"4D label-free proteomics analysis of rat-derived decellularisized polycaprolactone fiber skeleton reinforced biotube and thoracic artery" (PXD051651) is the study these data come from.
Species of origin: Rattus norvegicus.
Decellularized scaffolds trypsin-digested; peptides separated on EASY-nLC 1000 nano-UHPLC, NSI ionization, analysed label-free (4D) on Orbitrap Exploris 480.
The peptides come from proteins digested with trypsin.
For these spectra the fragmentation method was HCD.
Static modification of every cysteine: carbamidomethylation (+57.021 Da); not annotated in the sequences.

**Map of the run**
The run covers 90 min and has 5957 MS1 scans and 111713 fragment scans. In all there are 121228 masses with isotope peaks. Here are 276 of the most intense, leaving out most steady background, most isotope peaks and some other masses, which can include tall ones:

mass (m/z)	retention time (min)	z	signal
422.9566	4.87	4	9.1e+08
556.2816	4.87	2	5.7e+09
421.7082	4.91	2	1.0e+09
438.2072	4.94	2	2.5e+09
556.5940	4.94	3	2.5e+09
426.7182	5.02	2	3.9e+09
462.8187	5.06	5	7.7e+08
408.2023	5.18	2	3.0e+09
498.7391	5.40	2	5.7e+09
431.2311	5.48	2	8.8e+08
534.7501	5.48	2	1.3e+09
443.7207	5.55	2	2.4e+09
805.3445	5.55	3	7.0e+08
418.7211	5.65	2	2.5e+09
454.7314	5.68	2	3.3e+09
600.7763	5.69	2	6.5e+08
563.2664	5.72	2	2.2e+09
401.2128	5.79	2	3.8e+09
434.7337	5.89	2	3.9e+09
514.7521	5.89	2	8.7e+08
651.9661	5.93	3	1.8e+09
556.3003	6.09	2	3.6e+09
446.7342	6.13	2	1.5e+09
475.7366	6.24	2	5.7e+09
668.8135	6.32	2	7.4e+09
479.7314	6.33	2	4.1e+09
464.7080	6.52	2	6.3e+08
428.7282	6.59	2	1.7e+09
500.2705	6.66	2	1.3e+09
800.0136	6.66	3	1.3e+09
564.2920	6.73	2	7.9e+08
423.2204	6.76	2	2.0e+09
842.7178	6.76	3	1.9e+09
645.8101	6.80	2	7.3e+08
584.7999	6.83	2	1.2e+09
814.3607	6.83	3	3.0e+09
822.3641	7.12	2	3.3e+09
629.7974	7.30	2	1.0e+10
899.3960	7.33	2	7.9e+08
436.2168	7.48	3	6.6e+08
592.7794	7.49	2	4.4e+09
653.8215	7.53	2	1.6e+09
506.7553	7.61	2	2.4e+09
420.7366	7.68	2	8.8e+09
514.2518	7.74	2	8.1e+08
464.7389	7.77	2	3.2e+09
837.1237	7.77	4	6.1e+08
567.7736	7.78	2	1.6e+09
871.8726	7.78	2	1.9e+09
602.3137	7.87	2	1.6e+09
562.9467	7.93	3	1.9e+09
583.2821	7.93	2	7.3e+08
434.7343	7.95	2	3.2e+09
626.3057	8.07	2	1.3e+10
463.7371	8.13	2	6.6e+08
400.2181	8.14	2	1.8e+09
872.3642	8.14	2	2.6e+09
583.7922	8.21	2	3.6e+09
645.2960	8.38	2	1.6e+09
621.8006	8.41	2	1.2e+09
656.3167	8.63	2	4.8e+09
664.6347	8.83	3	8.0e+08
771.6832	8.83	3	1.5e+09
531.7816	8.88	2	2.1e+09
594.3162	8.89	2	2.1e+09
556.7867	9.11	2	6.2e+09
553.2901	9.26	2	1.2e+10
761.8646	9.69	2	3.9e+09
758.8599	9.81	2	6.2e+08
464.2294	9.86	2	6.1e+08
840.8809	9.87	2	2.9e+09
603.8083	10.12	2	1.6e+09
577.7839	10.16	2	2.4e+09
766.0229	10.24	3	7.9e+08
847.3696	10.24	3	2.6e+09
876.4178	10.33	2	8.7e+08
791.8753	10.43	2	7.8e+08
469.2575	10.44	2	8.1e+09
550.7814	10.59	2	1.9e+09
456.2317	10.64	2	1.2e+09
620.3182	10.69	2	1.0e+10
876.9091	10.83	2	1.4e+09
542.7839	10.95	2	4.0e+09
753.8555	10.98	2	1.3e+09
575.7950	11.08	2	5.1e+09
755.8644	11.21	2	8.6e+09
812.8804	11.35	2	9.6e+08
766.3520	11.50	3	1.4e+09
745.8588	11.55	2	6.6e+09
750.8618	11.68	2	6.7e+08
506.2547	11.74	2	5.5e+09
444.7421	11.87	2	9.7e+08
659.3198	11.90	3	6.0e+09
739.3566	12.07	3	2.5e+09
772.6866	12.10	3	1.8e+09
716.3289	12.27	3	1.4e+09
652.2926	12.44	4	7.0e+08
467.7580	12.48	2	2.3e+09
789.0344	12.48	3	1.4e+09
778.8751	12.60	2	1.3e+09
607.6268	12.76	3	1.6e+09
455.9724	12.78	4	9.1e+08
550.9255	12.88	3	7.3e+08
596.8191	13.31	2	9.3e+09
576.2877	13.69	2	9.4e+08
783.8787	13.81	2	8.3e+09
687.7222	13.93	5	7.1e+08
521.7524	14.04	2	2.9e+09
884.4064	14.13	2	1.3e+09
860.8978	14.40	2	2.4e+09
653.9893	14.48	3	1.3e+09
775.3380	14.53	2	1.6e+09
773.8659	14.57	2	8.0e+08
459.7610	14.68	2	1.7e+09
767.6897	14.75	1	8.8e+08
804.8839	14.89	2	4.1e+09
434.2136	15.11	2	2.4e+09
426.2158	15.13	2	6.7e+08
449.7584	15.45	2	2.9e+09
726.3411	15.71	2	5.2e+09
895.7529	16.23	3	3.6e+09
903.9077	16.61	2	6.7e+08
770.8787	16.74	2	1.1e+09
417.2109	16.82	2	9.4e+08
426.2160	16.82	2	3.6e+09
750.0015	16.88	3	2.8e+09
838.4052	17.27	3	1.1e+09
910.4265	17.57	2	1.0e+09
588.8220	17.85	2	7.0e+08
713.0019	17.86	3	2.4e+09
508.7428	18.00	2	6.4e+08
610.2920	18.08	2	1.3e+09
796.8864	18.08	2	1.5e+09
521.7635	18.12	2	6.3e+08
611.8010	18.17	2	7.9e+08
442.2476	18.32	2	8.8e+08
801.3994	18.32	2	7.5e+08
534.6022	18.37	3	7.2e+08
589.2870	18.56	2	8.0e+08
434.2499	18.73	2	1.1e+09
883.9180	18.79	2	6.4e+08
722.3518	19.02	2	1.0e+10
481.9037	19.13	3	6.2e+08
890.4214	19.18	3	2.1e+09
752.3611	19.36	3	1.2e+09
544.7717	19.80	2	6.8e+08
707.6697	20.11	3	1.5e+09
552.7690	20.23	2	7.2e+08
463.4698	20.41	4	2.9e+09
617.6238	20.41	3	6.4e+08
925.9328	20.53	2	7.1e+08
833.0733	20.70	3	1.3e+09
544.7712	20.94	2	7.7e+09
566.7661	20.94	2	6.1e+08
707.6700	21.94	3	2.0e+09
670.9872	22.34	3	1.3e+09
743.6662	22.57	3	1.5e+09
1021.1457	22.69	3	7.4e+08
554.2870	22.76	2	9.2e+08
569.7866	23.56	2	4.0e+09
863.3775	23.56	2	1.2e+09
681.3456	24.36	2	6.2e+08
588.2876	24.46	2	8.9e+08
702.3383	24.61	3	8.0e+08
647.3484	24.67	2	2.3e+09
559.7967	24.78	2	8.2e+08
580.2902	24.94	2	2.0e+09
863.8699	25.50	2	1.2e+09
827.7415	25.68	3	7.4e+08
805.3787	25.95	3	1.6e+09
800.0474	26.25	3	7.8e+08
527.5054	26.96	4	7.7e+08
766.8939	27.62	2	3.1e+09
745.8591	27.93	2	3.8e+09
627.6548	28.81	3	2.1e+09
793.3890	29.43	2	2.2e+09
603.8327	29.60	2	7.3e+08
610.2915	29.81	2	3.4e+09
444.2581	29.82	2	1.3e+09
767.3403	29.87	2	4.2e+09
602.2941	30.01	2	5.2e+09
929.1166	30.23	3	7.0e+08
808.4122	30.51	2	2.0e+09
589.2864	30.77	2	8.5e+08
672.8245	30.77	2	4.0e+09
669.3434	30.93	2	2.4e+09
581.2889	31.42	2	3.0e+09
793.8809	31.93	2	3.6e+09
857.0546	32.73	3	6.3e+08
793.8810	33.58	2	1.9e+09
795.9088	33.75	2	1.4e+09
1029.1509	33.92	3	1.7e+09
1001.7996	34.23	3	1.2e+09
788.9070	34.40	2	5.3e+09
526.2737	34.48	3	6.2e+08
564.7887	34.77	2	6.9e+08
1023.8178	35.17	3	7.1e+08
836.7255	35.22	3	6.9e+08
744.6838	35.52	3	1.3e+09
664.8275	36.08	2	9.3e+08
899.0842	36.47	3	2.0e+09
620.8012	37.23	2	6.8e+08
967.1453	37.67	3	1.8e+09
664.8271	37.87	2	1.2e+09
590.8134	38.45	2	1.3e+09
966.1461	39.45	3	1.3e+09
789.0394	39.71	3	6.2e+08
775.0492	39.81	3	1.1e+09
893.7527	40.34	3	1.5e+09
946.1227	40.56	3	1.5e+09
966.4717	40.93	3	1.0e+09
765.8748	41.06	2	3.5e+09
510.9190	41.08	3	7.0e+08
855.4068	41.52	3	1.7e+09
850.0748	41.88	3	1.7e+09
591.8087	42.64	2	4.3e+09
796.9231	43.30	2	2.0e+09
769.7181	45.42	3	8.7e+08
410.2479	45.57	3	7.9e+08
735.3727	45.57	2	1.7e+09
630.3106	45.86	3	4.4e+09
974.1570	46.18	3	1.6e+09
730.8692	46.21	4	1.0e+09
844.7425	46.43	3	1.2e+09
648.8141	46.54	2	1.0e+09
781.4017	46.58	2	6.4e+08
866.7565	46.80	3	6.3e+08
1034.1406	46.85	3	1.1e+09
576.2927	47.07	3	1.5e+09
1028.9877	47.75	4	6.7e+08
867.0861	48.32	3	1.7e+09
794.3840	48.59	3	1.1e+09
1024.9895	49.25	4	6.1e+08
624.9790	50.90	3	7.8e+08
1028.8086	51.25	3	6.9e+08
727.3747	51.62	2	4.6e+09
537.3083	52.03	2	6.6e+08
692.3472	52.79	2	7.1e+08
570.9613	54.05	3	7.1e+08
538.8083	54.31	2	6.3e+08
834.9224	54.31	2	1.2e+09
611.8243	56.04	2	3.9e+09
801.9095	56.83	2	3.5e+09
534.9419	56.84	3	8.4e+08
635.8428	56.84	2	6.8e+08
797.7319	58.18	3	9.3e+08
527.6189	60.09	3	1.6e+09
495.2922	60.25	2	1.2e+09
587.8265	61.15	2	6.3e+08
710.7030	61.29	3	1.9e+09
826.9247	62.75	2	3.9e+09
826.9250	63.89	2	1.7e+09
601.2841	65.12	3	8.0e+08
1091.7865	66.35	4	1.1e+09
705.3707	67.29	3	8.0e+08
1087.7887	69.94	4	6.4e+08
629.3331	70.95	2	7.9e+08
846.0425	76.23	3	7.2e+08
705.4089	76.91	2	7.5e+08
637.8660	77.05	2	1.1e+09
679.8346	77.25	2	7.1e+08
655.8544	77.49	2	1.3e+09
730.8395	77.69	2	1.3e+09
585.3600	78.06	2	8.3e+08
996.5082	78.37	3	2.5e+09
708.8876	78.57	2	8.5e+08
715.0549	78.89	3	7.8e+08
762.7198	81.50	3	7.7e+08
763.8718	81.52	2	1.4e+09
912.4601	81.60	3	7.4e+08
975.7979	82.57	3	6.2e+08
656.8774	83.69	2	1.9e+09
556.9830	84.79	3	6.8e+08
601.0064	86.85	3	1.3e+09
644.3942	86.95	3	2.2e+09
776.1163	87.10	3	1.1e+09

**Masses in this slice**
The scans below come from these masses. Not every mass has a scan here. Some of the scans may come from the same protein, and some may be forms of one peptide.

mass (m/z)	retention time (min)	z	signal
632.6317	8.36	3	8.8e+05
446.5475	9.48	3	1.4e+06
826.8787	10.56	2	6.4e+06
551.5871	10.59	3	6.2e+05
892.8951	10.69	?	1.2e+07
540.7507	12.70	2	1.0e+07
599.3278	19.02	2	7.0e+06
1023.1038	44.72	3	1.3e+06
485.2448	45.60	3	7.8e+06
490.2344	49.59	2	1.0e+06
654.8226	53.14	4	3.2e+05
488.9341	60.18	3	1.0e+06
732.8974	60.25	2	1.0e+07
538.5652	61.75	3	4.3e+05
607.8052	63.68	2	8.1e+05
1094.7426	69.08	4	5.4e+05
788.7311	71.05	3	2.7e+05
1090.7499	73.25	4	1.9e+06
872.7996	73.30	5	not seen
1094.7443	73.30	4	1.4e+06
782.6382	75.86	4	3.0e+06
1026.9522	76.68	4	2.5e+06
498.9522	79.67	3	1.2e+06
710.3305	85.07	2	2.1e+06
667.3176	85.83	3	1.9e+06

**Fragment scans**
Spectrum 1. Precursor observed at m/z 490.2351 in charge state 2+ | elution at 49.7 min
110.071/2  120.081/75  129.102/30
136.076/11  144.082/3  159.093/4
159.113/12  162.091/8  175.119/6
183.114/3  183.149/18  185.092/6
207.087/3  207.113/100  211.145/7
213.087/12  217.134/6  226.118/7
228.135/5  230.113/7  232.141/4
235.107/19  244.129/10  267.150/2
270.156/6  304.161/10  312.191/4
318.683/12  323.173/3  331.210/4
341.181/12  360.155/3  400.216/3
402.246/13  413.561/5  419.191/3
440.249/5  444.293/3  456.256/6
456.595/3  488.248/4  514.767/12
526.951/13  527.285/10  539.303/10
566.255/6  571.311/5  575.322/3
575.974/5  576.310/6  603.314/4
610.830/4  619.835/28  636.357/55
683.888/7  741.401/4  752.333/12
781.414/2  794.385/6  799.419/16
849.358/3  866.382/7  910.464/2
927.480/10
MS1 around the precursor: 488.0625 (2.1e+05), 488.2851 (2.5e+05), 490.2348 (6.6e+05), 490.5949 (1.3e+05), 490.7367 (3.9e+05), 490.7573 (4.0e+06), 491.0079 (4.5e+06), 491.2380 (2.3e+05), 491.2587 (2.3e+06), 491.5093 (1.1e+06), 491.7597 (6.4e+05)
Proposed sequence: LNWFDER (prob. 0.90)
Protein: dolichyl-diphosphooligosaccharide--protein glycotransferase (Stt3b, A0ABK0L9F4)
Peaks accounted for: 120.08: imm F | 159.09: imm W | 175.12: y1+ | 228.14: b2+ | 304.16: y2+ | 419.19: y3+ | 566.26: y4+ | 752.33: y5+ | 849.36: y6-NH3+ | 866.38: y6+

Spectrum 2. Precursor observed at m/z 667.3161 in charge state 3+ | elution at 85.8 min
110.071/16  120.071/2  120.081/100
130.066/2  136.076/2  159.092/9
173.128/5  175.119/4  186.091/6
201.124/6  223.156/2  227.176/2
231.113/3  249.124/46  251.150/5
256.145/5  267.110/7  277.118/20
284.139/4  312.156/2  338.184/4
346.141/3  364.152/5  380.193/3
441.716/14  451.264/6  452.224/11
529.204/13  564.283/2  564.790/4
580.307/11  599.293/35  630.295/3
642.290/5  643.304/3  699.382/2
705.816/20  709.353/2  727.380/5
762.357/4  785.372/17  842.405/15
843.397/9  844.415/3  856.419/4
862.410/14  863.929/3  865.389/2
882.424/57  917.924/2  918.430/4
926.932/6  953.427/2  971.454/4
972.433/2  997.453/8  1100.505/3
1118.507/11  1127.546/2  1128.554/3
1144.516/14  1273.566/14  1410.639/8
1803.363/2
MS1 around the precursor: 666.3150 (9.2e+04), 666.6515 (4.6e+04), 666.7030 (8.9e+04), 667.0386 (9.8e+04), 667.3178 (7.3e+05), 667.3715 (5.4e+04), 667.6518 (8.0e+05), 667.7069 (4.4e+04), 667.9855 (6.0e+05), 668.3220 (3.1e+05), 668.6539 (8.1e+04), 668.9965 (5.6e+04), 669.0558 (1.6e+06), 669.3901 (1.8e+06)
Proposed sequence: FESIIHEFDPWFNYR (prob. 0.99)
Protein: dolichyl-diphosphooligosaccharide--protein glycotransferase (Stt3b, A0ABK0L9F4)
Peaks accounted for: 110.07: imm H | 120.08: imm F | 136.08: imm Y | 159.09: imm W | 173.13: internal SI-CO | 175.12: y1+ | 201.12: internal SI | 223.16: internal IH-CO | 227.18: internal II | 249.12: a2+ | 251.15: internal IH | 256.15: internal PW-CO | 267.11: internal HE | 277.12: b2+ | 284.14: internal PW | 338.18: y2+ | 346.14: b3-H2O+ | 364.15: b3+ | 380.19: internal IHE | 441.72: y6++ | 451.26: internal SIIH | 452.22: y3+ | 529.20: internal HEFD | 599.29: y4+ | 699.38: a6+ | 705.82: y10++ | 727.38: b6+ | 762.36: y11++ | 785.37: y5+ | 856.42: b7+ | 862.41: y13++ | 865.39: y6-NH3+ | 882.42: y6+ | 917.92: y14-H2O++ | 918.43: y14-NH3++ | 926.93: y14++ | 997.45: y7+ | 1100.51: b9-H2O+ | 1118.51: b9+ | 1144.52: y8+ | 1273.57: y9+ | 1410.64: y10+

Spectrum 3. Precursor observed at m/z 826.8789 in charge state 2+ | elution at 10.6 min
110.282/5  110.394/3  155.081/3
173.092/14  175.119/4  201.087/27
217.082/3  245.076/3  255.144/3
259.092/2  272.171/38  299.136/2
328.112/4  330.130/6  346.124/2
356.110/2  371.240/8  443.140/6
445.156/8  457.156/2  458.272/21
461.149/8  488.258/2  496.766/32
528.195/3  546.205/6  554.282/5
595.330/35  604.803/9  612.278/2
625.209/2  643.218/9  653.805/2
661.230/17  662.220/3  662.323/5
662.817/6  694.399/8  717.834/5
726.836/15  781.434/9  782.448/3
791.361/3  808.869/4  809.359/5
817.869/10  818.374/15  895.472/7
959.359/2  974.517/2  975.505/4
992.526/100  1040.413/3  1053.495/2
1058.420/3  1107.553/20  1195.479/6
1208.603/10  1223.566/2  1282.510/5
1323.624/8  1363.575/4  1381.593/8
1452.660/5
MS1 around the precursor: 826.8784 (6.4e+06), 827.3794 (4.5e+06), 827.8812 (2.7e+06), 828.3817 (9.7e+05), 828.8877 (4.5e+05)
Proposed sequence: AEEDTDPNSVHSVPR (prob. 0.99)
Protein: Fibulin-2 (Fbln2, G3V6X1)
Peaks accounted for: 173.09: a2+ | 175.12: y1+ | 201.09: b2+ | 217.08: internal DT | 245.08: internal ED | 255.14: y2-NH3+ | 259.09: internal EE | 272.17: y2+ | 299.14: internal PNS | 328.11: internal EDT-H2O | 330.13: b3+ | 346.12: internal EDT | 371.24: y3+ | 445.16: b4+ | 458.27: y4+ | 461.15: internal EDTD | 488.26: y9-NH3++ | 496.77: y9++ | 528.20: b5-H2O+ | 546.21: b5+ | 554.28: y10++ | 595.33: y5+ | 604.80: y11++ | 643.22: b6-H2O+ | 653.81: y12-NH3++ | 661.23: b6+ | 662.32: y12++ | 694.40: y6+ | 717.83: y13-H2O++ | 726.84: y13++ | 781.43: y7+ | 791.36: y14++ | 817.87: precursor-H2O++ | 818.37: precursor-H2O++ M+1 | 895.47: y8+ | 959.36: b9+ | 974.52: y9-H2O+ | 975.51: y9-NH3+ | 992.53: y9+ | 1040.41: b10-H2O+ | 1058.42: b10+ | 1107.55: y10+ | 1195.48: b11+ | 1208.60: y11+ | 1282.51: b12+ | 1323.62: y12+ | 1363.58: b13-H2O+ | 1381.59: b13+ | 1452.66: y13+

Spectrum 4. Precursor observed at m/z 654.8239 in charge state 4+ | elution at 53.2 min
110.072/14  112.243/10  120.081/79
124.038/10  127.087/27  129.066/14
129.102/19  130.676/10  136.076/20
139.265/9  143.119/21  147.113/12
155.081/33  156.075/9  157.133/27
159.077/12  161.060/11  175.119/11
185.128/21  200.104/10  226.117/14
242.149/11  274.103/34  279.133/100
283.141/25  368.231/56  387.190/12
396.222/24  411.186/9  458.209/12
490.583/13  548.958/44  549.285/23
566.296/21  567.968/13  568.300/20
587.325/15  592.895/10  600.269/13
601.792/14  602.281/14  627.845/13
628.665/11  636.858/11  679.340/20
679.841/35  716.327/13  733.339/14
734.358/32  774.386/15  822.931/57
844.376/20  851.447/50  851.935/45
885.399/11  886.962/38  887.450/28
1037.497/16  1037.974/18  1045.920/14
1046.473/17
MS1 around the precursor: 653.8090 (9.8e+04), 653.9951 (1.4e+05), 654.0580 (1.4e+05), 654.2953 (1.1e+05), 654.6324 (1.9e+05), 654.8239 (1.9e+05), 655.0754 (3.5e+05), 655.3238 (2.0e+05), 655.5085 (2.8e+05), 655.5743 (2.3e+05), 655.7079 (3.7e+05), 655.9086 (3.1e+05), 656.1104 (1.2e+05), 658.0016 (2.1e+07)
Proposed sequence: TGDLEEAQAGPGSMVHSGVHIEGPLK (prob. 0.90)
Protein: ATP-binding cassette sub-family D member 1 (Abcd1, D3ZHR2)
Peaks accounted for: 110.07: imm H | 129.10: y1-H2O+ | 147.11: y1+ | 159.08: b2+ | 226.12: internal AGP | 274.10: b3+ | 283.14: internal AGPG | 387.19: b4+ | 548.96: y16+++ | 567.97: y17+++ | 568.30: y17+++ M+1 | 587.33: y11++ | 627.85: y12-H2O++ | 636.86: y12++ | 822.93: y16++ | 844.38: b8+ | 851.45: y17++ | 886.96: y18++ | 1037.50: b21++

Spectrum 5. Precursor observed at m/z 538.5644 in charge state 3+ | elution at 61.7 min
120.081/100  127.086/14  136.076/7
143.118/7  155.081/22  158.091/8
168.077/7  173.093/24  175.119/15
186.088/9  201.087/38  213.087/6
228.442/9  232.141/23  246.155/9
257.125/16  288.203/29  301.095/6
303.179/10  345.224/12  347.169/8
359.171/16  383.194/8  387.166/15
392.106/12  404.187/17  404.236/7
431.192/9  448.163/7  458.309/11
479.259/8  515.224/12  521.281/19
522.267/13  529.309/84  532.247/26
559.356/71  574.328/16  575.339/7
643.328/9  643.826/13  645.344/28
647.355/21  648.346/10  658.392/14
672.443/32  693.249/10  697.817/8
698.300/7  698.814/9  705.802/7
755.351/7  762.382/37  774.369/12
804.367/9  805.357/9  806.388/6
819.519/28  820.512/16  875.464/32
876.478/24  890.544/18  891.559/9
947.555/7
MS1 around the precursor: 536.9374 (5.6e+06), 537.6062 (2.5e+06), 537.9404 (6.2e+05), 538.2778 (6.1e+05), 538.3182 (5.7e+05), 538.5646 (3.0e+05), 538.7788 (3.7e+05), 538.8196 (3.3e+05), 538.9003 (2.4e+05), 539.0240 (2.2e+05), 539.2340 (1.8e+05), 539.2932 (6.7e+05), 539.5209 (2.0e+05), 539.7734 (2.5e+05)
Proposed sequence: CACFPGFELQGDGR (prob. 0.99)
Protein: Fibulin-2 (Fbln2, G3V6X1)
Peaks accounted for: 120.08: imm F | 158.09: y1-NH3+ | 175.12: y1+ | 232.14: y2+ | 347.17: y3+ | 387.17: y4-NH3+ | 392.11: b3+ | 404.19: y4+ | 431.19: internal PGFE | 515.22: y5-NH3+ | 532.25: y5+ | 645.34: y6+ | 693.25: b6+ | 774.37: y7+

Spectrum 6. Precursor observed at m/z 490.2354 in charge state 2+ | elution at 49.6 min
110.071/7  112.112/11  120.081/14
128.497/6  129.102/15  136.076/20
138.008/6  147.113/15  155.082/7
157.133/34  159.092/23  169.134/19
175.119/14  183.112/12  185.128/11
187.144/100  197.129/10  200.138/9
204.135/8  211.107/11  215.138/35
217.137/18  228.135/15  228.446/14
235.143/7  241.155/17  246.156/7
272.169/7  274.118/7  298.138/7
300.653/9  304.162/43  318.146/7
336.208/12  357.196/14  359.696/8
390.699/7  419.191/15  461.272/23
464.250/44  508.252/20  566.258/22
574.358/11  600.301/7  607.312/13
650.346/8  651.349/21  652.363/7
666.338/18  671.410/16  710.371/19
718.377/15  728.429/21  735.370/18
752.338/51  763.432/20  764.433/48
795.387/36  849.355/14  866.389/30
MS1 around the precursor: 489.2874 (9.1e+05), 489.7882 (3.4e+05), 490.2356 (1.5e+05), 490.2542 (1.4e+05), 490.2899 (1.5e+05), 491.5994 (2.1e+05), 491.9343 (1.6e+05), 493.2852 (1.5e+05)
The same precursor as scan 1 and at about the same time. The peaks in common include that scan's b2+, y1+, y2+, y3+, y4+, y5+ and y6+.
Proposed sequence: LNWFDER (prob. 0.99)
Protein: dolichyl-diphosphooligosaccharide--protein glycotransferase (Stt3b, A0ABK0L9F4)
Peaks accounted for: 120.08: imm F | 159.09: imm W | 175.12: y1+ | 200.14: a2+ | 211.11: b2-NH3+ | 228.14: b2+ | 304.16: y2+ | 419.19: y3+ | 566.26: y4+ | 752.34: y5+ | 849.36: y6-NH3+ | 866.39: y6+

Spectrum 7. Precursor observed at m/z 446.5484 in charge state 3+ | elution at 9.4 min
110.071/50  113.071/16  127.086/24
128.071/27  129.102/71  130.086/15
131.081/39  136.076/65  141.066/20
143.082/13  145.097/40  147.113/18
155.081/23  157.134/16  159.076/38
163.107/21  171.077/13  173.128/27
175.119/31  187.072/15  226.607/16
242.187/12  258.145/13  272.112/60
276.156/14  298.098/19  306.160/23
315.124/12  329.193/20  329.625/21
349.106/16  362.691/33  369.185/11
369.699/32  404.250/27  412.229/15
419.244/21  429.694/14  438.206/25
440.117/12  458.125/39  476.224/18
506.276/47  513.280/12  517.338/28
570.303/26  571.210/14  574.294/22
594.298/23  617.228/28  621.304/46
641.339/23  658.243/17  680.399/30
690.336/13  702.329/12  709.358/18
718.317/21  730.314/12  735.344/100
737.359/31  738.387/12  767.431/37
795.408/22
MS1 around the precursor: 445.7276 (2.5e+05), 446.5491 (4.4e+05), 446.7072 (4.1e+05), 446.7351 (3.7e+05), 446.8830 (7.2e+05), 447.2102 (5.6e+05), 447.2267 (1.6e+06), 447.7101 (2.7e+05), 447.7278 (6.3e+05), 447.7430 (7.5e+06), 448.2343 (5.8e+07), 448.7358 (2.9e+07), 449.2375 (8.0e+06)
Proposed sequence: HCCISYLKEK (prob. 0.99)
Protein: Fibulin-2 (Fbln2, G3V6X1)
Peaks accounted for: 110.07: imm H | 129.10: y1-H2O+ | 130.09: y1-NH3+ | 136.08: imm Y | 147.11: y1+ | 258.15: y2-H2O+ | 276.16: y2+ | 298.10: b2+ | 329.63: b5++ | 404.25: y3+ | 440.12: b3-H2O+ | 458.13: b3+ | 517.34: y4+ | 571.21: b4+ | 658.24: b5+ | 680.40: y5+ | 767.43: y6+

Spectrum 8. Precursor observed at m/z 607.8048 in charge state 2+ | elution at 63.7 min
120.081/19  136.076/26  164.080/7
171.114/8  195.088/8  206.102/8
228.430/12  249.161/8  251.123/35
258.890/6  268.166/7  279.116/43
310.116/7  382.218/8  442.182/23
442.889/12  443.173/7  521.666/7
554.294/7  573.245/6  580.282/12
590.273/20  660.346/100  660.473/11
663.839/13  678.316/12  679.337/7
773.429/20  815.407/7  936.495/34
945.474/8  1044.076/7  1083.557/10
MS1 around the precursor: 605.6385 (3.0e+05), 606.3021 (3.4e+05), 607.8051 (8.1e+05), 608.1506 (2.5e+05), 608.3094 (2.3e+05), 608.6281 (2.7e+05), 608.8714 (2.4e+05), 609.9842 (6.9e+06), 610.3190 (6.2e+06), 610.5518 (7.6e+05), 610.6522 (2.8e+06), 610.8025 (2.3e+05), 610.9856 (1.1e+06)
Proposed sequence: MFYIPQRPY (prob. 0.99)
Protein: ATP-binding cassette sub-family D member 1 (Abcd1, D3ZHR2) (or a close relative)
Peaks accounted for: 120.08: imm F | 136.08: imm Y | 251.12: a2+ | 279.12: b2+ | 382.22: internal PQR | 442.18: b3+ | 660.35: y5+ | 773.43: y6+ | 936.50: y7+ | 1083.56: y8+

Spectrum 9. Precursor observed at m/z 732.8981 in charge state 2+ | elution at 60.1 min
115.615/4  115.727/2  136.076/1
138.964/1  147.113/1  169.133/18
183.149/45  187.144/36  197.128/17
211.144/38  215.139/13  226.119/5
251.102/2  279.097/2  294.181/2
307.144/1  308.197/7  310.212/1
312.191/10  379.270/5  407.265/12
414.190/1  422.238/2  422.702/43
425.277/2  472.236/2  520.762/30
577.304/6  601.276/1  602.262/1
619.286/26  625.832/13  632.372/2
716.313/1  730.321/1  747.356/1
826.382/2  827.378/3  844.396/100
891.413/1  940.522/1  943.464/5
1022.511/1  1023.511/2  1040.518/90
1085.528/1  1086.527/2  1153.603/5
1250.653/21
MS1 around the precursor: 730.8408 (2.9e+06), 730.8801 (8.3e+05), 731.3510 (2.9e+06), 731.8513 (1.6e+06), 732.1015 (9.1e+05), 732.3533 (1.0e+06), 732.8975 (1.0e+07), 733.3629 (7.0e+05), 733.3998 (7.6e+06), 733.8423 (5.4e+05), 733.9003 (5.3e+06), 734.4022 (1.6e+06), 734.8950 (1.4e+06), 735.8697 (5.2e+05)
Proposed sequence: TIPLPVPQPNTCK (prob. 0.99)
Protein: Fibulin-2 (Fbln2, G3V6X1)
Peaks accounted for: 147.11: y1+ | 183.15: internal IP-CO | 187.14: a2+ | 197.13: b2-H2O+ | 211.14: internal IP | 215.14: b2+ | 226.12: internal PQ | 294.18: b3-H2O+ | 307.14: y2+ | 308.20: internal PLP | 310.21: internal LPV | 312.19: b3+ | 407.27: b4-H2O+ | 414.19: y7-NH3++ | 422.24: internal PVPQ | 422.70: y7++ | 425.28: b4+ | 472.24: y8++ | 520.76: y9++ | 577.30: y10++ | 601.28: y5-H2O+ | 602.26: y5-NH3+ | 619.29: y5+ | 625.83: y11++ | 632.37: internal PLPVPQ | 730.32: y6-NH3+ | 826.38: y7-H2O+ | 827.38: y7-NH3+ | 844.40: y7+ | 943.46: y8+ | 1022.51: y9-H2O+ | 1023.51: y9-H2O+ M+1 | 1040.52: y9+ | 1153.60: y10+ | 1250.65: y11+

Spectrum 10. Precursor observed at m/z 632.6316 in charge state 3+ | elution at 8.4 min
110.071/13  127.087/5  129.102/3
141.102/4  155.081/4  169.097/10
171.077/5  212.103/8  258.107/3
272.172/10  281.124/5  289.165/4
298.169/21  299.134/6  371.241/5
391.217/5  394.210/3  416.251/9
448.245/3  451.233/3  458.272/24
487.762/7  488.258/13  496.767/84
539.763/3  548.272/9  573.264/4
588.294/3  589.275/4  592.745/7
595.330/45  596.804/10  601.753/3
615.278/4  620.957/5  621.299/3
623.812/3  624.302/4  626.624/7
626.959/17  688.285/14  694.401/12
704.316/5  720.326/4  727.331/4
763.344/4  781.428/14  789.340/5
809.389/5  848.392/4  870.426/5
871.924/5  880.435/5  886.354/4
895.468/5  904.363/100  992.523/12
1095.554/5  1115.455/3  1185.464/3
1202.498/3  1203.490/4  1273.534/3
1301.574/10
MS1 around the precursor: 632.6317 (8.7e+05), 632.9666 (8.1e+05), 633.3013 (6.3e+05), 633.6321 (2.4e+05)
Relative to scan 3, the neutral mass is about 243.13 Da heavier. The peaks in common include that scan's y3+, y4+, y5+, y6+, y7+, y8+, y9+ and y9++. Shifted by that mass: that scan's b3+ to 573.26 (b5+ here), b4+ to 688.29 (b6+ here), b5+ to 789.34 (b7+ here), b6+ to 904.36 (b8+ here), b9+ to 1202.50 (b11+ here).
Proposed sequence: SRAEEDTDPNSVHSVPR (prob. 0.99)
Protein: Fibulin-2 (Fbln2, G3V6X1)
Peaks accounted for: 110.07: imm H | 212.10: internal PN | 272.17: y2+ | 281.12: internal PNS-H2O | 289.17: y5-H2O++ | 298.17: y5++ | 299.13: internal PNS | 371.24: y3+ | 391.22: y7++ | 448.25: y8++ | 458.27: y4+ | 487.76: y9-H2O++ | 488.26: y9-NH3++ | 496.77: y9++ | 573.26: b5+ | 592.75: b11-H2O++ | 595.33: y5+ | 601.75: b11++ | 626.62: precursor-H2O+++ | 626.96: precursor-NH3+++ | 688.29: b6+ | 694.40: y6+ | 763.34: b14++ | 781.43: y7+ | 789.34: b7+ | 886.35: b8-H2O+ | 895.47: y8+ | 904.36: b8+ | 992.52: y9+ | 1115.46: b10+ | 1185.46: b11-NH3+ | 1202.50: b11+ | 1301.57: b12+

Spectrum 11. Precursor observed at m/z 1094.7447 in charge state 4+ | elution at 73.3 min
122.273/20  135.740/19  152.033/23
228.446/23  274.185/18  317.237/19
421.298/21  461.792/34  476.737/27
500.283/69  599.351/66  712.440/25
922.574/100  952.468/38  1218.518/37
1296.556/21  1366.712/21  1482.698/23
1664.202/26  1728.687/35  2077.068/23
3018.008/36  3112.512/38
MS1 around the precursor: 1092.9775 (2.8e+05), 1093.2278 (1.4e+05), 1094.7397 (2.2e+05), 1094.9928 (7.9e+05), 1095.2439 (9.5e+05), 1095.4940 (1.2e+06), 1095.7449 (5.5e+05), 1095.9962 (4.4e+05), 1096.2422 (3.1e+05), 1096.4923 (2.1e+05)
Proposed sequence: VRAEGQSCESNPNLGYPCSHVM(ox)LSCCEGEEPLIVPEVR (prob. 0.60)
Protein: Fibulin-2 (Fbln2, G3V6X1), if the peptide is right
Peaks accounted for: 274.19: y2+ | 461.79: y8++ | 500.28: y4+ | 599.35: y5+ | 712.44: y6+ | 922.57: y8+ | 1218.52: b11+ | 1366.71: y12+

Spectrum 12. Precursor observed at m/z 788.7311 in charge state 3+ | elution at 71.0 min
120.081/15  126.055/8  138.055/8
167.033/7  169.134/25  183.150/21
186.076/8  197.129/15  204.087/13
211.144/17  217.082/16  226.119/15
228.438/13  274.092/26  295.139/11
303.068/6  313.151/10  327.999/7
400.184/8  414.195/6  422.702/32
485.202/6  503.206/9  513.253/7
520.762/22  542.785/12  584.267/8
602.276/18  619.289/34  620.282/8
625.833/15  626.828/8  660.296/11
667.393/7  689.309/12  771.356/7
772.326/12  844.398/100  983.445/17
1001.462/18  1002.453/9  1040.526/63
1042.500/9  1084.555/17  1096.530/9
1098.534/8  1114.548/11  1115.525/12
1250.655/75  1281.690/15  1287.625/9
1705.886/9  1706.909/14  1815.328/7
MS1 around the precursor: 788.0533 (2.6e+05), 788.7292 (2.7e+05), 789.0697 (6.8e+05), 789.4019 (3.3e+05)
Compared with scan 9, this peptide measures about 899.39 Da heavier. Recurring here: scan 9's y5+, y7+, y7++, y9+, y9++, y11+ and y11++. Shifted by that mass: scan 9's b2+ to 1114.55 (b11+ here).
Proposed sequence: SESAQVSPNTIPLPVPQPNTCK (prob. 0.90)
Protein: Fibulin-2 (Fbln2, G3V6X1)
Peaks accounted for: 169.13: internal PV-CO | 183.15: internal IP-CO | 197.13: internal PV | 211.14: internal IP | 217.08: b2+ | 226.12: internal PQ | 295.14: internal PNT-H2O | 313.15: internal PNT | 400.18: internal SPNT | 414.20: y7-NH3++ | 422.70: y7++ | 485.20: b5-H2O+ | 503.21: b5+ | 520.76: y9++ | 584.27: b6-H2O+ | 602.28: b6+ | 619.29: y5+ | 625.83: y11++ | 689.31: b7+ | 844.40: y7+ | 983.45: b10-H2O+ | 1001.46: b10+ | 1040.53: y9+ | 1096.53: b11-H2O+ | 1114.55: b11+ | 1250.66: y11+

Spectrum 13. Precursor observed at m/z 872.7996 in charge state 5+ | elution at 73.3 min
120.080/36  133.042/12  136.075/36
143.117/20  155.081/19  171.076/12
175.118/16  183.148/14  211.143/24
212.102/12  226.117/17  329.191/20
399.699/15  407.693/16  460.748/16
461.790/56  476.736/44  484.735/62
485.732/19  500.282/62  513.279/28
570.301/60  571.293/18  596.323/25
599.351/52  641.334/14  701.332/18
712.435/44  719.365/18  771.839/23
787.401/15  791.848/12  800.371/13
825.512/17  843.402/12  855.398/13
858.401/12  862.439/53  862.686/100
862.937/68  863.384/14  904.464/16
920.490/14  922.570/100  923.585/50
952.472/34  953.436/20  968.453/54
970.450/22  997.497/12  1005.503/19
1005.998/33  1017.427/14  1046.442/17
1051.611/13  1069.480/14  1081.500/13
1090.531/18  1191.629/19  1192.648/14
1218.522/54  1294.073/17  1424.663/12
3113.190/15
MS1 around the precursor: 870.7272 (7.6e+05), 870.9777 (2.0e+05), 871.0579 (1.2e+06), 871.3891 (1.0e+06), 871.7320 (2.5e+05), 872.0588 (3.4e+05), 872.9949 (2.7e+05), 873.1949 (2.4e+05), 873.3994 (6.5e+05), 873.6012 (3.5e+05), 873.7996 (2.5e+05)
Proposed sequence: VRAEGQSCESNPNLGYPCSHVMLSCCEGEEPLIVPEVR (prob. 0.90)
Protein: Fibulin-2 (Fbln2, G3V6X1)
Peaks accounted for: 120.08: b2-NH3++ | 133.04: imm C(cam) | 136.08: imm Y | 175.12: y1+ | 461.79: y8++ | 500.28: y4+ | 513.28: b5+ | 599.35: y5+ | 641.33: b6+ | 712.44: y6+ | 771.84: b14++ | 791.85: b15-NH3++ | 800.37: b15++ | 825.51: y7+ | 922.57: y8+ | 1017.43: b9+ | 1051.61: y9+ | 1218.52: b11+ | 1294.07: b23++

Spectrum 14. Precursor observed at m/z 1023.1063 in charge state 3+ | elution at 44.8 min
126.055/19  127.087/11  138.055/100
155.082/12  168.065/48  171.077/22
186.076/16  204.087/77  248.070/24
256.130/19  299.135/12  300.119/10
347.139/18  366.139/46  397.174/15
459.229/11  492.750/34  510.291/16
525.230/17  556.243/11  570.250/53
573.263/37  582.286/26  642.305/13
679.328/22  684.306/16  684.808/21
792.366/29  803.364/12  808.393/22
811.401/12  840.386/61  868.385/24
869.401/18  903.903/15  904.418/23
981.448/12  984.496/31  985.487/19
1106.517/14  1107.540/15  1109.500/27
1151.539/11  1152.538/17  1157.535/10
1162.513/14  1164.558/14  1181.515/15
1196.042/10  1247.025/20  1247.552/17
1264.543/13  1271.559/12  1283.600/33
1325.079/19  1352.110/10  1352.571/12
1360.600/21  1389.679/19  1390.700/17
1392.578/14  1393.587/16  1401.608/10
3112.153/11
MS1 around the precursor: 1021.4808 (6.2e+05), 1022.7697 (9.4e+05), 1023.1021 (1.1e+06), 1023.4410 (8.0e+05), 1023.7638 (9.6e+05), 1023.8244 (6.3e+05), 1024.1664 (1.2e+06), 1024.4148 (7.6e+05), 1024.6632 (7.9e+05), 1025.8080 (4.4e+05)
Proposed sequence: SCVAGVMGAKEGETCGAEDNDTCGVSLYK with an M+2 precursor (prob. 0.60)
Protein: Fibulin-2 (Fbln2, G3V6X1), if the peptide is right
Peaks accounted for: 248.07: b2+ | 347.14: b3+ | 510.29: y4+ | 570.25: y10-NH3++ | 808.39: y7-H2O+ | 1271.56: y11+ | 1360.60: b14-NH3+

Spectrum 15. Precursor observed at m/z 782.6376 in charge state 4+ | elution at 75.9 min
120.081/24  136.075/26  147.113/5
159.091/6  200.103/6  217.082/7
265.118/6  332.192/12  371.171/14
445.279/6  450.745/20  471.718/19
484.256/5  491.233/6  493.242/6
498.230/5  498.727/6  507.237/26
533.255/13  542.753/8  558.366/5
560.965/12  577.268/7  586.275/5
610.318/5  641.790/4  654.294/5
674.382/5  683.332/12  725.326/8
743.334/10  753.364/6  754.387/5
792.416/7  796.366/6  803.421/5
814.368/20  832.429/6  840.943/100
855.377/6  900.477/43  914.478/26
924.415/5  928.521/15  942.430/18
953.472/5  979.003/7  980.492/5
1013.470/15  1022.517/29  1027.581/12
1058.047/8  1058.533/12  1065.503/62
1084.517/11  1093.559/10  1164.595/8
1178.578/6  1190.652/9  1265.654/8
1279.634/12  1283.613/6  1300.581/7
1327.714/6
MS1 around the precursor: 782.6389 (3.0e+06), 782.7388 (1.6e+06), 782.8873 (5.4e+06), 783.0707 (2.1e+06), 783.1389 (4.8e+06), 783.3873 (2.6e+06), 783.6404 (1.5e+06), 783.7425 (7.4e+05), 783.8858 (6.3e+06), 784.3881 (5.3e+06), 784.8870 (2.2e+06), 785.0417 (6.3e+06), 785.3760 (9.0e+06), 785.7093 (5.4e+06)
Proposed sequence: ETFHDIAQAASEFPGAQHYVGGNAALIGQK (prob. 0.99)
Protein: ADP-dependent glucokinase (Adpgk, G3V784)
Peaks accounted for: 120.08: imm F | 136.08: imm Y | 147.11: y1+ | 200.10: internal AQ | 217.08: internal SE | 332.19: y3+ | 445.28: y4+ | 471.72: b8++ | 491.23: internal PGAQH | 498.23: b9-H2O++ | 498.73: b9-NH3++ | 507.24: b9++ | 542.75: b10++ | 558.37: y5+ | 560.97: y17+++ | 577.27: b11-H2O++ | 586.28: b11++ | 641.79: b12-H2O++ | 725.33: b6-H2O+ | 743.33: b6+ | 792.42: y16++ | 796.37: b7-H2O+ | 814.37: b7+ | 832.43: y17-NH3++ | 840.94: y17++ | 914.48: y18++ | 924.42: b8-H2O+ | 928.52: y10+ | 942.43: b8+ | 979.00: y19++ | 1013.47: b9+ | 1022.52: y20++ | 1027.58: y11+ | 1058.05: y21++ | 1084.52: b10+ | 1093.56: y22++ | 1190.65: y12+ | 1300.58: b12+ | 1327.71: y13+
Looks chimeric with: EYDLIVHQLATYPEVNNSIK, 3+, precursor 782.74. Ions: 674.38: y6+ | 803.42: y7+ | 900.48: y8+ | 1164.60: y10+

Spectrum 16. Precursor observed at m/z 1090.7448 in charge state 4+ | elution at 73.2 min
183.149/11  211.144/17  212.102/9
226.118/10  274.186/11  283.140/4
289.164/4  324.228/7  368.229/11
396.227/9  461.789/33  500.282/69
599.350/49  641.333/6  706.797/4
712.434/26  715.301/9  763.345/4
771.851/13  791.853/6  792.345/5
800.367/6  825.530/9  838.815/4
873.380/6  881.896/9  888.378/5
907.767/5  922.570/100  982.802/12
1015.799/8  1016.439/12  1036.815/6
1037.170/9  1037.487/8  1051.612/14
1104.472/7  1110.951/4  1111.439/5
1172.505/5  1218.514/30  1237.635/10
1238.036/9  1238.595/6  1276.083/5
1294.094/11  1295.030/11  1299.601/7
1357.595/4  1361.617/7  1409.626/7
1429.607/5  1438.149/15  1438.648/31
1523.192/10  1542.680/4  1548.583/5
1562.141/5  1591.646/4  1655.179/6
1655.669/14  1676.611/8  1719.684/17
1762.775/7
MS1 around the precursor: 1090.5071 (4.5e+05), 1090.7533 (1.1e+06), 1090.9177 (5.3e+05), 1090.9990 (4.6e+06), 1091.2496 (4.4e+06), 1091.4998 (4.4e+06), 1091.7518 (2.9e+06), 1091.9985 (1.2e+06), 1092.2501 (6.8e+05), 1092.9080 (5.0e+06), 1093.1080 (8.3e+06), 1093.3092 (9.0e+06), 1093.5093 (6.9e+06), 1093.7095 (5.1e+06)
The same neutral mass as scan 13, in a different charge state and at about the same time. Recurring here: that scan's b14++, b15++, y4+, y5+, y6+, y8+, y8++ and y9+.
Proposed sequence: VRAEGQSCESNPNLGYPCSHVMLSCCEGEEPLIVPEVR (prob. 0.90)
Protein: Fibulin-2 (Fbln2, G3V6X1)
Peaks accounted for: 183.15: internal PL-CO | 211.14: internal PL | 212.10: internal NP | 274.19: y2+ | 324.23: internal PLI | 461.79: y8++ | 500.28: y4+ | 599.35: y5+ | 641.33: b6+ | 706.80: b13-NH3++ | 712.43: y6+ | 715.30: b13++ | 763.35: b14-NH3++ | 771.85: b14++ | 791.85: b15-NH3++ | 800.37: b15++ | 873.38: b16-NH3++ | 881.90: b16++ | 922.57: y8+ | 1015.80: y26+++ | 1051.61: y9+ | 1104.47: b10+ | 1218.51: b11+ | 1299.60: y22++ | 1409.63: y24++ | 1429.61: b13+ | 1523.19: y26++ | 1542.68: b14+ | 1562.14: b27++ | 1655.18: b29++ | 1655.67: b29++ M+1 | 1719.68: b30++ | 1762.78: b16+

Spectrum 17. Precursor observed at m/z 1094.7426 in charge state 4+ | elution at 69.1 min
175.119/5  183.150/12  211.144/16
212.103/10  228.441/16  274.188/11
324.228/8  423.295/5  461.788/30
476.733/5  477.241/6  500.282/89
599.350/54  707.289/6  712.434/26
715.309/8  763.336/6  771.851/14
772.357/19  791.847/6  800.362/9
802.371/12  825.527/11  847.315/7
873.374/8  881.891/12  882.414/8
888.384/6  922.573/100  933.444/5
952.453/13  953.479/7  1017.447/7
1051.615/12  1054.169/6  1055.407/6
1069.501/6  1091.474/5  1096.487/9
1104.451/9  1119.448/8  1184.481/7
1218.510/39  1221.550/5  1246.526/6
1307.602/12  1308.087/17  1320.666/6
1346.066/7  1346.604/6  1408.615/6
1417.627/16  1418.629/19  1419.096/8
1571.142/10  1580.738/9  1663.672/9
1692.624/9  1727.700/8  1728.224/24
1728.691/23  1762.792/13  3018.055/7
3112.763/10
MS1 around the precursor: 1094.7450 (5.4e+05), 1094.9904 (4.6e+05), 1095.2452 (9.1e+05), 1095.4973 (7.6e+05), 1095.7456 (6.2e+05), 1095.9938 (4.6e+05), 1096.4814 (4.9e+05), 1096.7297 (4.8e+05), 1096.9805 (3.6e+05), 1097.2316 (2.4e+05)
Against scan 13, this peptide measures about 15.98 Da heavier. Recurring here: that scan's y1+, y4+, y5+, y6+, y7+, y8+, y8++ and y9+.
Proposed sequence: VRAEGQSCESNPNLGYPCSHVM(ox)LSCCEGEEPLIVPEVR (prob. 0.90)
Protein: Fibulin-2 (Fbln2, G3V6X1)
Peaks accounted for: 175.12: y1+ | 183.15: internal PL-CO | 211.14: internal PL | 212.10: internal NP | 274.19: y2+ | 324.23: internal PLI | 423.30: internal PLIV | 461.79: y8++ | 500.28: y4+ | 599.35: y5+ | 712.43: y6+ | 715.31: b13++ | 763.34: b14-NH3++ | 771.85: b14++ | 772.36: b14++ M+1 | 791.85: b15-NH3++ | 800.36: b15++ | 825.53: y7+ | 873.37: b16-NH3++ | 881.89: b16++ | 888.38: b8+ | 922.57: y8+ | 1017.45: b9+ | 1051.62: y9+ | 1184.48: b31+++ | 1218.51: b11+ | 1307.60: y22++ | 1408.62: y24-H2O++ | 1417.63: y24++ | 1727.70: b30++ | 1762.79: b16+

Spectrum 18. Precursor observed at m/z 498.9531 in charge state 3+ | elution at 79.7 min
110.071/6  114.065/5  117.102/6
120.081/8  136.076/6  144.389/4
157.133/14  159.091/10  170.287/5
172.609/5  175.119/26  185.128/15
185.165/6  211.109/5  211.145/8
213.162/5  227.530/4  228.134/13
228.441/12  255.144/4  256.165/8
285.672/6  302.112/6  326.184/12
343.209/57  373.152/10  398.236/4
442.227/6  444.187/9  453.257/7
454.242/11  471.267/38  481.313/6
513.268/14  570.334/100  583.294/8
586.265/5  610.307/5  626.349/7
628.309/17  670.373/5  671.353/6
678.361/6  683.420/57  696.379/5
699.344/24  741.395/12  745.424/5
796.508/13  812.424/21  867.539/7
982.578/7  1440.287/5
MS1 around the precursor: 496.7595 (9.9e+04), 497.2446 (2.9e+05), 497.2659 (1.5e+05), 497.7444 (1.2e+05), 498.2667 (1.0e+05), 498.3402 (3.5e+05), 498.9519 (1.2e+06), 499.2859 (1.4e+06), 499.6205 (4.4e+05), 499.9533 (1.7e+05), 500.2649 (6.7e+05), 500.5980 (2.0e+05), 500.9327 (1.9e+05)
Proposed sequence: LAAAWDALIVQPAR (prob. 0.99)
Protein: ADP-dependent glucokinase (Adpgk, G3V784)
Peaks accounted for: 157.13: a2+ | 159.09: imm W | 175.12: y1+ | 185.13: b2+ | 185.17: internal IV-CO | 213.16: internal IV | 228.13: internal VQ | 256.17: b3+ | 285.67: y5++ | 302.11: internal WD | 326.18: y3-NH3+ | 343.21: y3+ | 373.15: internal AWD | 444.19: internal AAWD | 453.26: y4-H2O+ | 454.24: y4-NH3+ | 471.27: y4+ | 570.33: y5+ | 628.31: b6+ | 671.35: a7+ | 683.42: y6+ | 699.34: b7+ | 796.51: y7+ | 812.42: b8+ | 867.54: y8+

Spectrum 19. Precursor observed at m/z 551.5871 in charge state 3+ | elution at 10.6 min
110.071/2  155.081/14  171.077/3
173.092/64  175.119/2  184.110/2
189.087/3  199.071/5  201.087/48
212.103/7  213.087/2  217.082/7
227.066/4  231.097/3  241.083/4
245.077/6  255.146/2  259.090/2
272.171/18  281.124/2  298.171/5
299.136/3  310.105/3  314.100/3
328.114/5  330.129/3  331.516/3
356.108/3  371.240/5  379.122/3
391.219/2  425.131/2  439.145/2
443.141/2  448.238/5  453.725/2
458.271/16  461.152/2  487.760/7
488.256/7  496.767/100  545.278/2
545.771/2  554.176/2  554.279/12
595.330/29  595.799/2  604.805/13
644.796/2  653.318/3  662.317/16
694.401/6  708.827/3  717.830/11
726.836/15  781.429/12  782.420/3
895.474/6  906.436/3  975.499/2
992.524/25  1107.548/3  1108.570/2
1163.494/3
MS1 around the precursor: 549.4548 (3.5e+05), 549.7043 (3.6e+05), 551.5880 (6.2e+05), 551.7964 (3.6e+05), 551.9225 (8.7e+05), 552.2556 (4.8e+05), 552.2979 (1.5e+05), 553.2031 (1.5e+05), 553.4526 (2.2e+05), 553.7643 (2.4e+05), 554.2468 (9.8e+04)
The same neutral mass as scan 3, at another charge and at about the same time. The peaks in common include scan 3's y8+, y9+, y9++, y10+, y10++, y11++, y12++ and y13++.
Proposed sequence: AEEDTDPNSVHSVPR (prob. 0.99)
Protein: Fibulin-2 (Fbln2, G3V6X1)
Peaks accounted for: 110.07: imm H | 173.09: a2+ | 175.12: y1+ | 189.09: internal DT-CO | 199.07: internal DT-H2O | 201.09: b2+ | 212.10: internal PN | 213.09: internal DP | 217.08: internal DT | 227.07: internal ED-H2O | 231.10: internal EE-CO | 241.08: internal EE-H2O | 245.08: internal ED | 255.15: y2-NH3+ | 259.09: internal EE | 272.17: y2+ | 281.12: internal PNS-H2O | 298.17: y5++ | 299.14: internal PNS | 330.13: b3+ | 371.24: y3+ | 391.22: y7++ | 448.24: y8++ | 458.27: y4+ | 461.15: internal EDTD | 487.76: y9-H2O++ | 488.26: y9-NH3++ | 496.77: y9++ | 545.28: y10-H2O++ | 545.77: y10-NH3++ | 554.28: y10++ | 595.33: y5+ | 595.80: y11-H2O++ | 604.81: y11++ | 653.32: y12-H2O++ | 662.32: y12++ | 694.40: y6+ | 717.83: y13-H2O++ | 726.84: y13++ | 781.43: y7+ | 895.47: y8+ | 975.50: y9-NH3+ | 992.52: y9+ | 1107.55: y10+

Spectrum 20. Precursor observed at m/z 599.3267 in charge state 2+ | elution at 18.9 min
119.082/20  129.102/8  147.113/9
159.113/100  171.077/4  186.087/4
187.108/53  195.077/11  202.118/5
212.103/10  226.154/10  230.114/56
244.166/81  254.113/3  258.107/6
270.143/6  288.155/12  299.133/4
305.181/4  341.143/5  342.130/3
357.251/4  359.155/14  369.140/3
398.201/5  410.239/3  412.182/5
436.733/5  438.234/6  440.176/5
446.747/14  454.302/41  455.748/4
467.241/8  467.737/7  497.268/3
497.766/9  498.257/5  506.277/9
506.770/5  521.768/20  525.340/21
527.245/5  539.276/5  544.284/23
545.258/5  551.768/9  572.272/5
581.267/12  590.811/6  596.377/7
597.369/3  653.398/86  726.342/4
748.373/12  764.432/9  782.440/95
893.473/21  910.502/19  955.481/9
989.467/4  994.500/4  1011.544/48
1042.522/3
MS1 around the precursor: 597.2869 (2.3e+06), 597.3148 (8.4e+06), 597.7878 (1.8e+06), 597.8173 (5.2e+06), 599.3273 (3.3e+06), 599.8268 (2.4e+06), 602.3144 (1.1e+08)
Proposed sequence: SVTQEGAAPLPK (prob. 0.99)
Protein: Fibulin-2 (Fbln2, G3V6X1)
Peaks accounted for: 129.10: y1-H2O+ | 147.11: y1+ | 159.11: a2+ | 187.11: b2+ | 202.12: internal TQ-CO | 212.10: internal TQ-H2O | 226.15: y2-H2O+ | 230.11: internal TQ | 244.17: y2+ | 258.11: internal QE | 270.14: b3-H2O+ | 288.16: b3+ | 341.14: internal TQE-H2O | 357.25: y3+ | 359.16: internal TQE | 398.20: b4-H2O+ | 446.75: y9-H2O++ | 454.30: y4+ | 497.27: y10-H2O++ | 497.77: y10-NH3++ | 506.28: y10++ | 525.34: y5+ | 527.25: b5-H2O+ | 545.26: b5+ | 590.81: precursor-NH3++ | 596.38: y6+ | 653.40: y7+ | 726.34: b8-H2O+ | 764.43: y8-H2O+ | 782.44: y8+ | 893.47: y9-NH3+ | 910.50: y9+ | 1011.54: y10+

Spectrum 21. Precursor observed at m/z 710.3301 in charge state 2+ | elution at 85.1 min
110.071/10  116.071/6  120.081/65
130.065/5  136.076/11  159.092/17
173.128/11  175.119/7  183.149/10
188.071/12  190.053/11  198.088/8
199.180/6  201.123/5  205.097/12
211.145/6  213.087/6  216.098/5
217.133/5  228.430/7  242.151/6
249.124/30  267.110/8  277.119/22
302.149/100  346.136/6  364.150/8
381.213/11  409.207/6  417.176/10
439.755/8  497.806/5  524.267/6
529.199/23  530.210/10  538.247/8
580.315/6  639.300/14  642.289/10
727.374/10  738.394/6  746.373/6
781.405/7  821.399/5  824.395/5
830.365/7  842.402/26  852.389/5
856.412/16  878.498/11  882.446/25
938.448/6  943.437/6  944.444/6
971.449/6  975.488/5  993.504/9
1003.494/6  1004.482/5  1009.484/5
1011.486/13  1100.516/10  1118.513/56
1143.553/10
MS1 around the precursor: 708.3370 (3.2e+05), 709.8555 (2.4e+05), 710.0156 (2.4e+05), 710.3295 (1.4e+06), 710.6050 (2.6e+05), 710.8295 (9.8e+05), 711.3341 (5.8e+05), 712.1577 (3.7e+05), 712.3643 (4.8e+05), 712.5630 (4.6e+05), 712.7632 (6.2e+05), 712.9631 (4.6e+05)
Relative to scan 2, this peptide measures about 580.28 Da lighter. The peaks in common include scan 2's b2+, b3+, b6+, b7+ and b9+. Moved by the same mass: scan 2's y5+ to 205.10 (y1+ here), y6+ to 302.15 (y2+ here), y7+ to 417.18 (y3+ here).
Proposed sequence: FESIIHEFDPW (prob. 0.99)
Protein: dolichyl-diphosphooligosaccharide--protein glycotransferase (Stt3b, A0ABK0L9F4)
Peaks accounted for: 110.07: imm H | 120.08: imm F | 159.09: imm W | 173.13: internal SI-CO | 201.12: internal SI | 205.10: y1+ | 213.09: internal DP | 249.12: a2+ | 267.11: internal HE | 277.12: b2+ | 302.15: y2+ | 346.14: b3-H2O+ | 364.15: b3+ | 417.18: y3+ | 727.37: b6+ | 856.41: b7+ | 943.44: y7+ | 944.44: y7+ M+1 | 975.49: a8+ | 1003.49: b8+ | 1100.52: b9-H2O+ | 1118.51: b9+ | 1143.55: y9+

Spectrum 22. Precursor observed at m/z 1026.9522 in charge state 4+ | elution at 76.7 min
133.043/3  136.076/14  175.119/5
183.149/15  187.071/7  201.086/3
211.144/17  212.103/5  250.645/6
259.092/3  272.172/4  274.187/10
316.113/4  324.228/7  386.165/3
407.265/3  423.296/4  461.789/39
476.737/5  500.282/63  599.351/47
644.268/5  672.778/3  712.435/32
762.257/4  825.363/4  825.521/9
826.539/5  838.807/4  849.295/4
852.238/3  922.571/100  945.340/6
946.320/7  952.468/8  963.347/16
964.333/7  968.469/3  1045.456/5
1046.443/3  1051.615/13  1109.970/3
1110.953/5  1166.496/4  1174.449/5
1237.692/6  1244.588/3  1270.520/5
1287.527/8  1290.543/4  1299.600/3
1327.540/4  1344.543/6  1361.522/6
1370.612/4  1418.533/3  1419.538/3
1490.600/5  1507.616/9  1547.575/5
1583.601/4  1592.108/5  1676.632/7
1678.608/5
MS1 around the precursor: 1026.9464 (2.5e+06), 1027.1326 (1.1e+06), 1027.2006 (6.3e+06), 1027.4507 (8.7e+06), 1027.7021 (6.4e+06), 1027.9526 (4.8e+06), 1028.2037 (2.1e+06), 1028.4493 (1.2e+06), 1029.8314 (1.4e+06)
Against scan 16, the neutral mass is about 255.17 Da lighter. The peaks in common include scan 16's y2+, y4+, y5+, y6+, y8+, y8++, y9+ and y22++. Shifted by that mass: that scan's b6+ to 386.17 (b4+ here), b10+ to 849.30 (b8+ here), b11+ to 963.35 (b9+ here), b13+ to 1174.45 (b11+ here), b14+ to 1287.53 (b12+ here).
Proposed sequence: AEGQSCESNPNLGYPCSHVMLSCCEGEEPLIVPEVR (prob. 0.99)
Protein: Fibulin-2 (Fbln2, G3V6X1)
Peaks accounted for: 133.04: imm C(cam) | 136.08: imm Y | 175.12: y1+ | 183.15: internal PL-CO | 187.07: internal EG | 201.09: b2+ | 211.14: internal PL | 212.10: internal NP | 250.65: y4++ | 259.09: internal EE | 274.19: y2+ | 316.11: internal EGE | 324.23: internal PLI | 386.17: b4+ | 423.30: internal PLIV | 461.79: y8++ | 500.28: y4+ | 599.35: y5+ | 712.44: y6+ | 762.26: b7+ | 825.52: y7+ | 849.30: b8+ | 922.57: y8+ | 945.34: b9-H2O+ | 946.32: b9-NH3+ | 963.35: b9+ | 1051.62: y9+ | 1109.97: b20++ | 1166.50: b21++ | 1174.45: b11+ | 1237.69: y11+ | 1270.52: b12-NH3+ | 1287.53: b12+ | 1299.60: y22++ | 1327.54: b13-NH3+ | 1344.54: b13+ | 1361.52: b24-NH3++ | 1490.60: b14-NH3+ | 1507.62: b14+ | 1583.60: b28-NH3++ | 1592.11: b28++

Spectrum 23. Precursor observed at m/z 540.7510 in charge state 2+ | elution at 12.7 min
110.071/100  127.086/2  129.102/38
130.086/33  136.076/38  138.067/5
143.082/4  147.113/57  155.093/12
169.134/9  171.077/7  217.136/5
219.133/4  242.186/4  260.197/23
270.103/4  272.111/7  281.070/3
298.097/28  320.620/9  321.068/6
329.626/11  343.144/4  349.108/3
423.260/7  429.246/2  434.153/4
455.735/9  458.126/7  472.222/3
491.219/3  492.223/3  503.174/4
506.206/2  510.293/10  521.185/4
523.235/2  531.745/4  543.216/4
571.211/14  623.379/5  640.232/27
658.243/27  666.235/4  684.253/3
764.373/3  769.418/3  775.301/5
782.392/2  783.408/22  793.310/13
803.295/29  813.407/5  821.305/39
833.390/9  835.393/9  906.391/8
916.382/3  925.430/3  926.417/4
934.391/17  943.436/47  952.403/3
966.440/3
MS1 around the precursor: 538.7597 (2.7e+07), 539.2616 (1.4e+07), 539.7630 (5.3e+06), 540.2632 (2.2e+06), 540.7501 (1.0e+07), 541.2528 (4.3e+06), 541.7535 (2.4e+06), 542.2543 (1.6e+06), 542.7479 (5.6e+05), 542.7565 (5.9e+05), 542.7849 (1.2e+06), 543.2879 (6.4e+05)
Relative to scan 7, the neutral mass is about 257.14 Da lighter. Recurring here: scan 7's b2+, b3+, b4+, b5+, b5++ and y1+. Moved by the same mass: scan 7's y4+ to 260.20 (y2+ here), y5+ to 423.26 (y3+ here), y6+ to 510.29 (y4+ here).
Proposed sequence: HCCISYLK (prob. 0.99)
Protein: Fibulin-2 (Fbln2, G3V6X1)
Peaks accounted for: 110.07: imm H | 129.10: y1-H2O+ | 130.09: y1-NH3+ | 136.08: imm Y | 147.11: y1+ | 242.19: y2-H2O+ | 260.20: y2+ | 270.10: a2+ | 298.10: b2+ | 320.62: b5-H2O++ | 321.07: internal CC | 329.63: b5++ | 423.26: y3+ | 434.15: internal CCI | 458.13: b3+ | 472.22: y7++ | 510.29: y4+ | 521.19: internal CCIS | 531.75: precursor-H2O++ | 543.22: a4+ | 571.21: b4+ | 623.38: y5+ | 640.23: b5-H2O+ | 658.24: b5+ | 783.41: y6+ | 793.31: a6+ | 803.30: b6-H2O+ | 821.31: b6+ | 906.39: a7+ | 916.38: b7-H2O+ | 925.43: y7-H2O+ | 926.42: y7-NH3+ | 934.39: b7+ | 943.44: y7+

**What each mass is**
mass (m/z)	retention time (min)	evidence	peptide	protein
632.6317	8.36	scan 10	SRAEEDTDPNSVHSVPR	Fbln2
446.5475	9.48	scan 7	HCCISYLKEK	Fbln2
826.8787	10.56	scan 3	AEEDTDPNSVHSVPR	Fbln2
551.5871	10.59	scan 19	AEEDTDPNSVHSVPR	Fbln2
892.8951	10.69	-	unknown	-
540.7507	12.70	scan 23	HCCISYLK	Fbln2
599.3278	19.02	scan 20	SVTQEGAAPLPK	Fbln2
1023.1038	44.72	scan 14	SCVAGVMGAKEGETCGAEDNDTCGVSLYK with an M+2 precursor (uncertain)	Fbln2, if the peptide is right
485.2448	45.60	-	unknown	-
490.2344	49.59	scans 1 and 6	LNWFDER	Stt3b
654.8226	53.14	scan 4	TGDLEEAQAGPGSMVHSGVHIEGPLK	Abcd1
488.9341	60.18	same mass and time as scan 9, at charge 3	TIPLPVPQPNTCK	Fbln2
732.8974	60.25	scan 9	TIPLPVPQPNTCK	Fbln2
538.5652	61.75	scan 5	CACFPGFELQGDGR	Fbln2
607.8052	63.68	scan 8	MFYIPQRPY	Abcd1 (or a close relative)
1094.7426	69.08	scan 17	VRAEGQSCESNPNLGYPCSHVM(ox)LSCCEGEEPLIVPEVR	Fbln2
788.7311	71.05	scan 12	SESAQVSPNTIPLPVPQPNTCK	Fbln2
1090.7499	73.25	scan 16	VRAEGQSCESNPNLGYPCSHVMLSCCEGEEPLIVPEVR	Fbln2
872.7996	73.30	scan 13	VRAEGQSCESNPNLGYPCSHVMLSCCEGEEPLIVPEVR	Fbln2
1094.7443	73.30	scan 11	VRAEGQSCESNPNLGYPCSHVM(ox)LSCCEGEEPLIVPEVR (uncertain)	Fbln2, if the peptide is right
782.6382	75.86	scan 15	ETFHDIAQAASEFPGAQHYVGGNAALIGQK	Adpgk
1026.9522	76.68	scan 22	AEGQSCESNPNLGYPCSHVMLSCCEGEEPLIVPEVR	Fbln2
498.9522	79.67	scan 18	LAAAWDALIVQPAR	Adpgk
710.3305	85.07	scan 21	FESIIHEFDPW	Stt3b
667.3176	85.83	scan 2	FESIIHEFDPWFNYR	Stt3b

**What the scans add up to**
- Scans 1, 2, 6 and 21: 3 peptides of dolichyl-diphosphooligosaccharide--protein glycotransferase (Stt3b, A0ABK0L9F4). These scans cover residues 93-107 and 121-127 of its 859 residues.
- Scans 3, 5, 7, 9, 10, 12, 13, 16, 17, 19, 20, 22 and 23: 10 peptides of Fibulin-2 (Fbln2, G3V6X1). These scans cover residues 337-348, 406-422, 469-478, 519-556, 620-633 and 654-675 of its 1222 residues. Scans 11 and 14 may belong here too.
- Scans 4 and 8: 2 peptides of ATP-binding cassette sub-family D member 1 (Abcd1, D3ZHR2). These scans cover residues 438-463 and 540-548 of its 737 residues. 1 of the peptides could also come from a close relative.
- Scans 15 and 18: 2 peptides of ADP-dependent glucokinase (Adpgk, G3V784). These scans cover residues 57-70 and 137-166 of its 496 residues.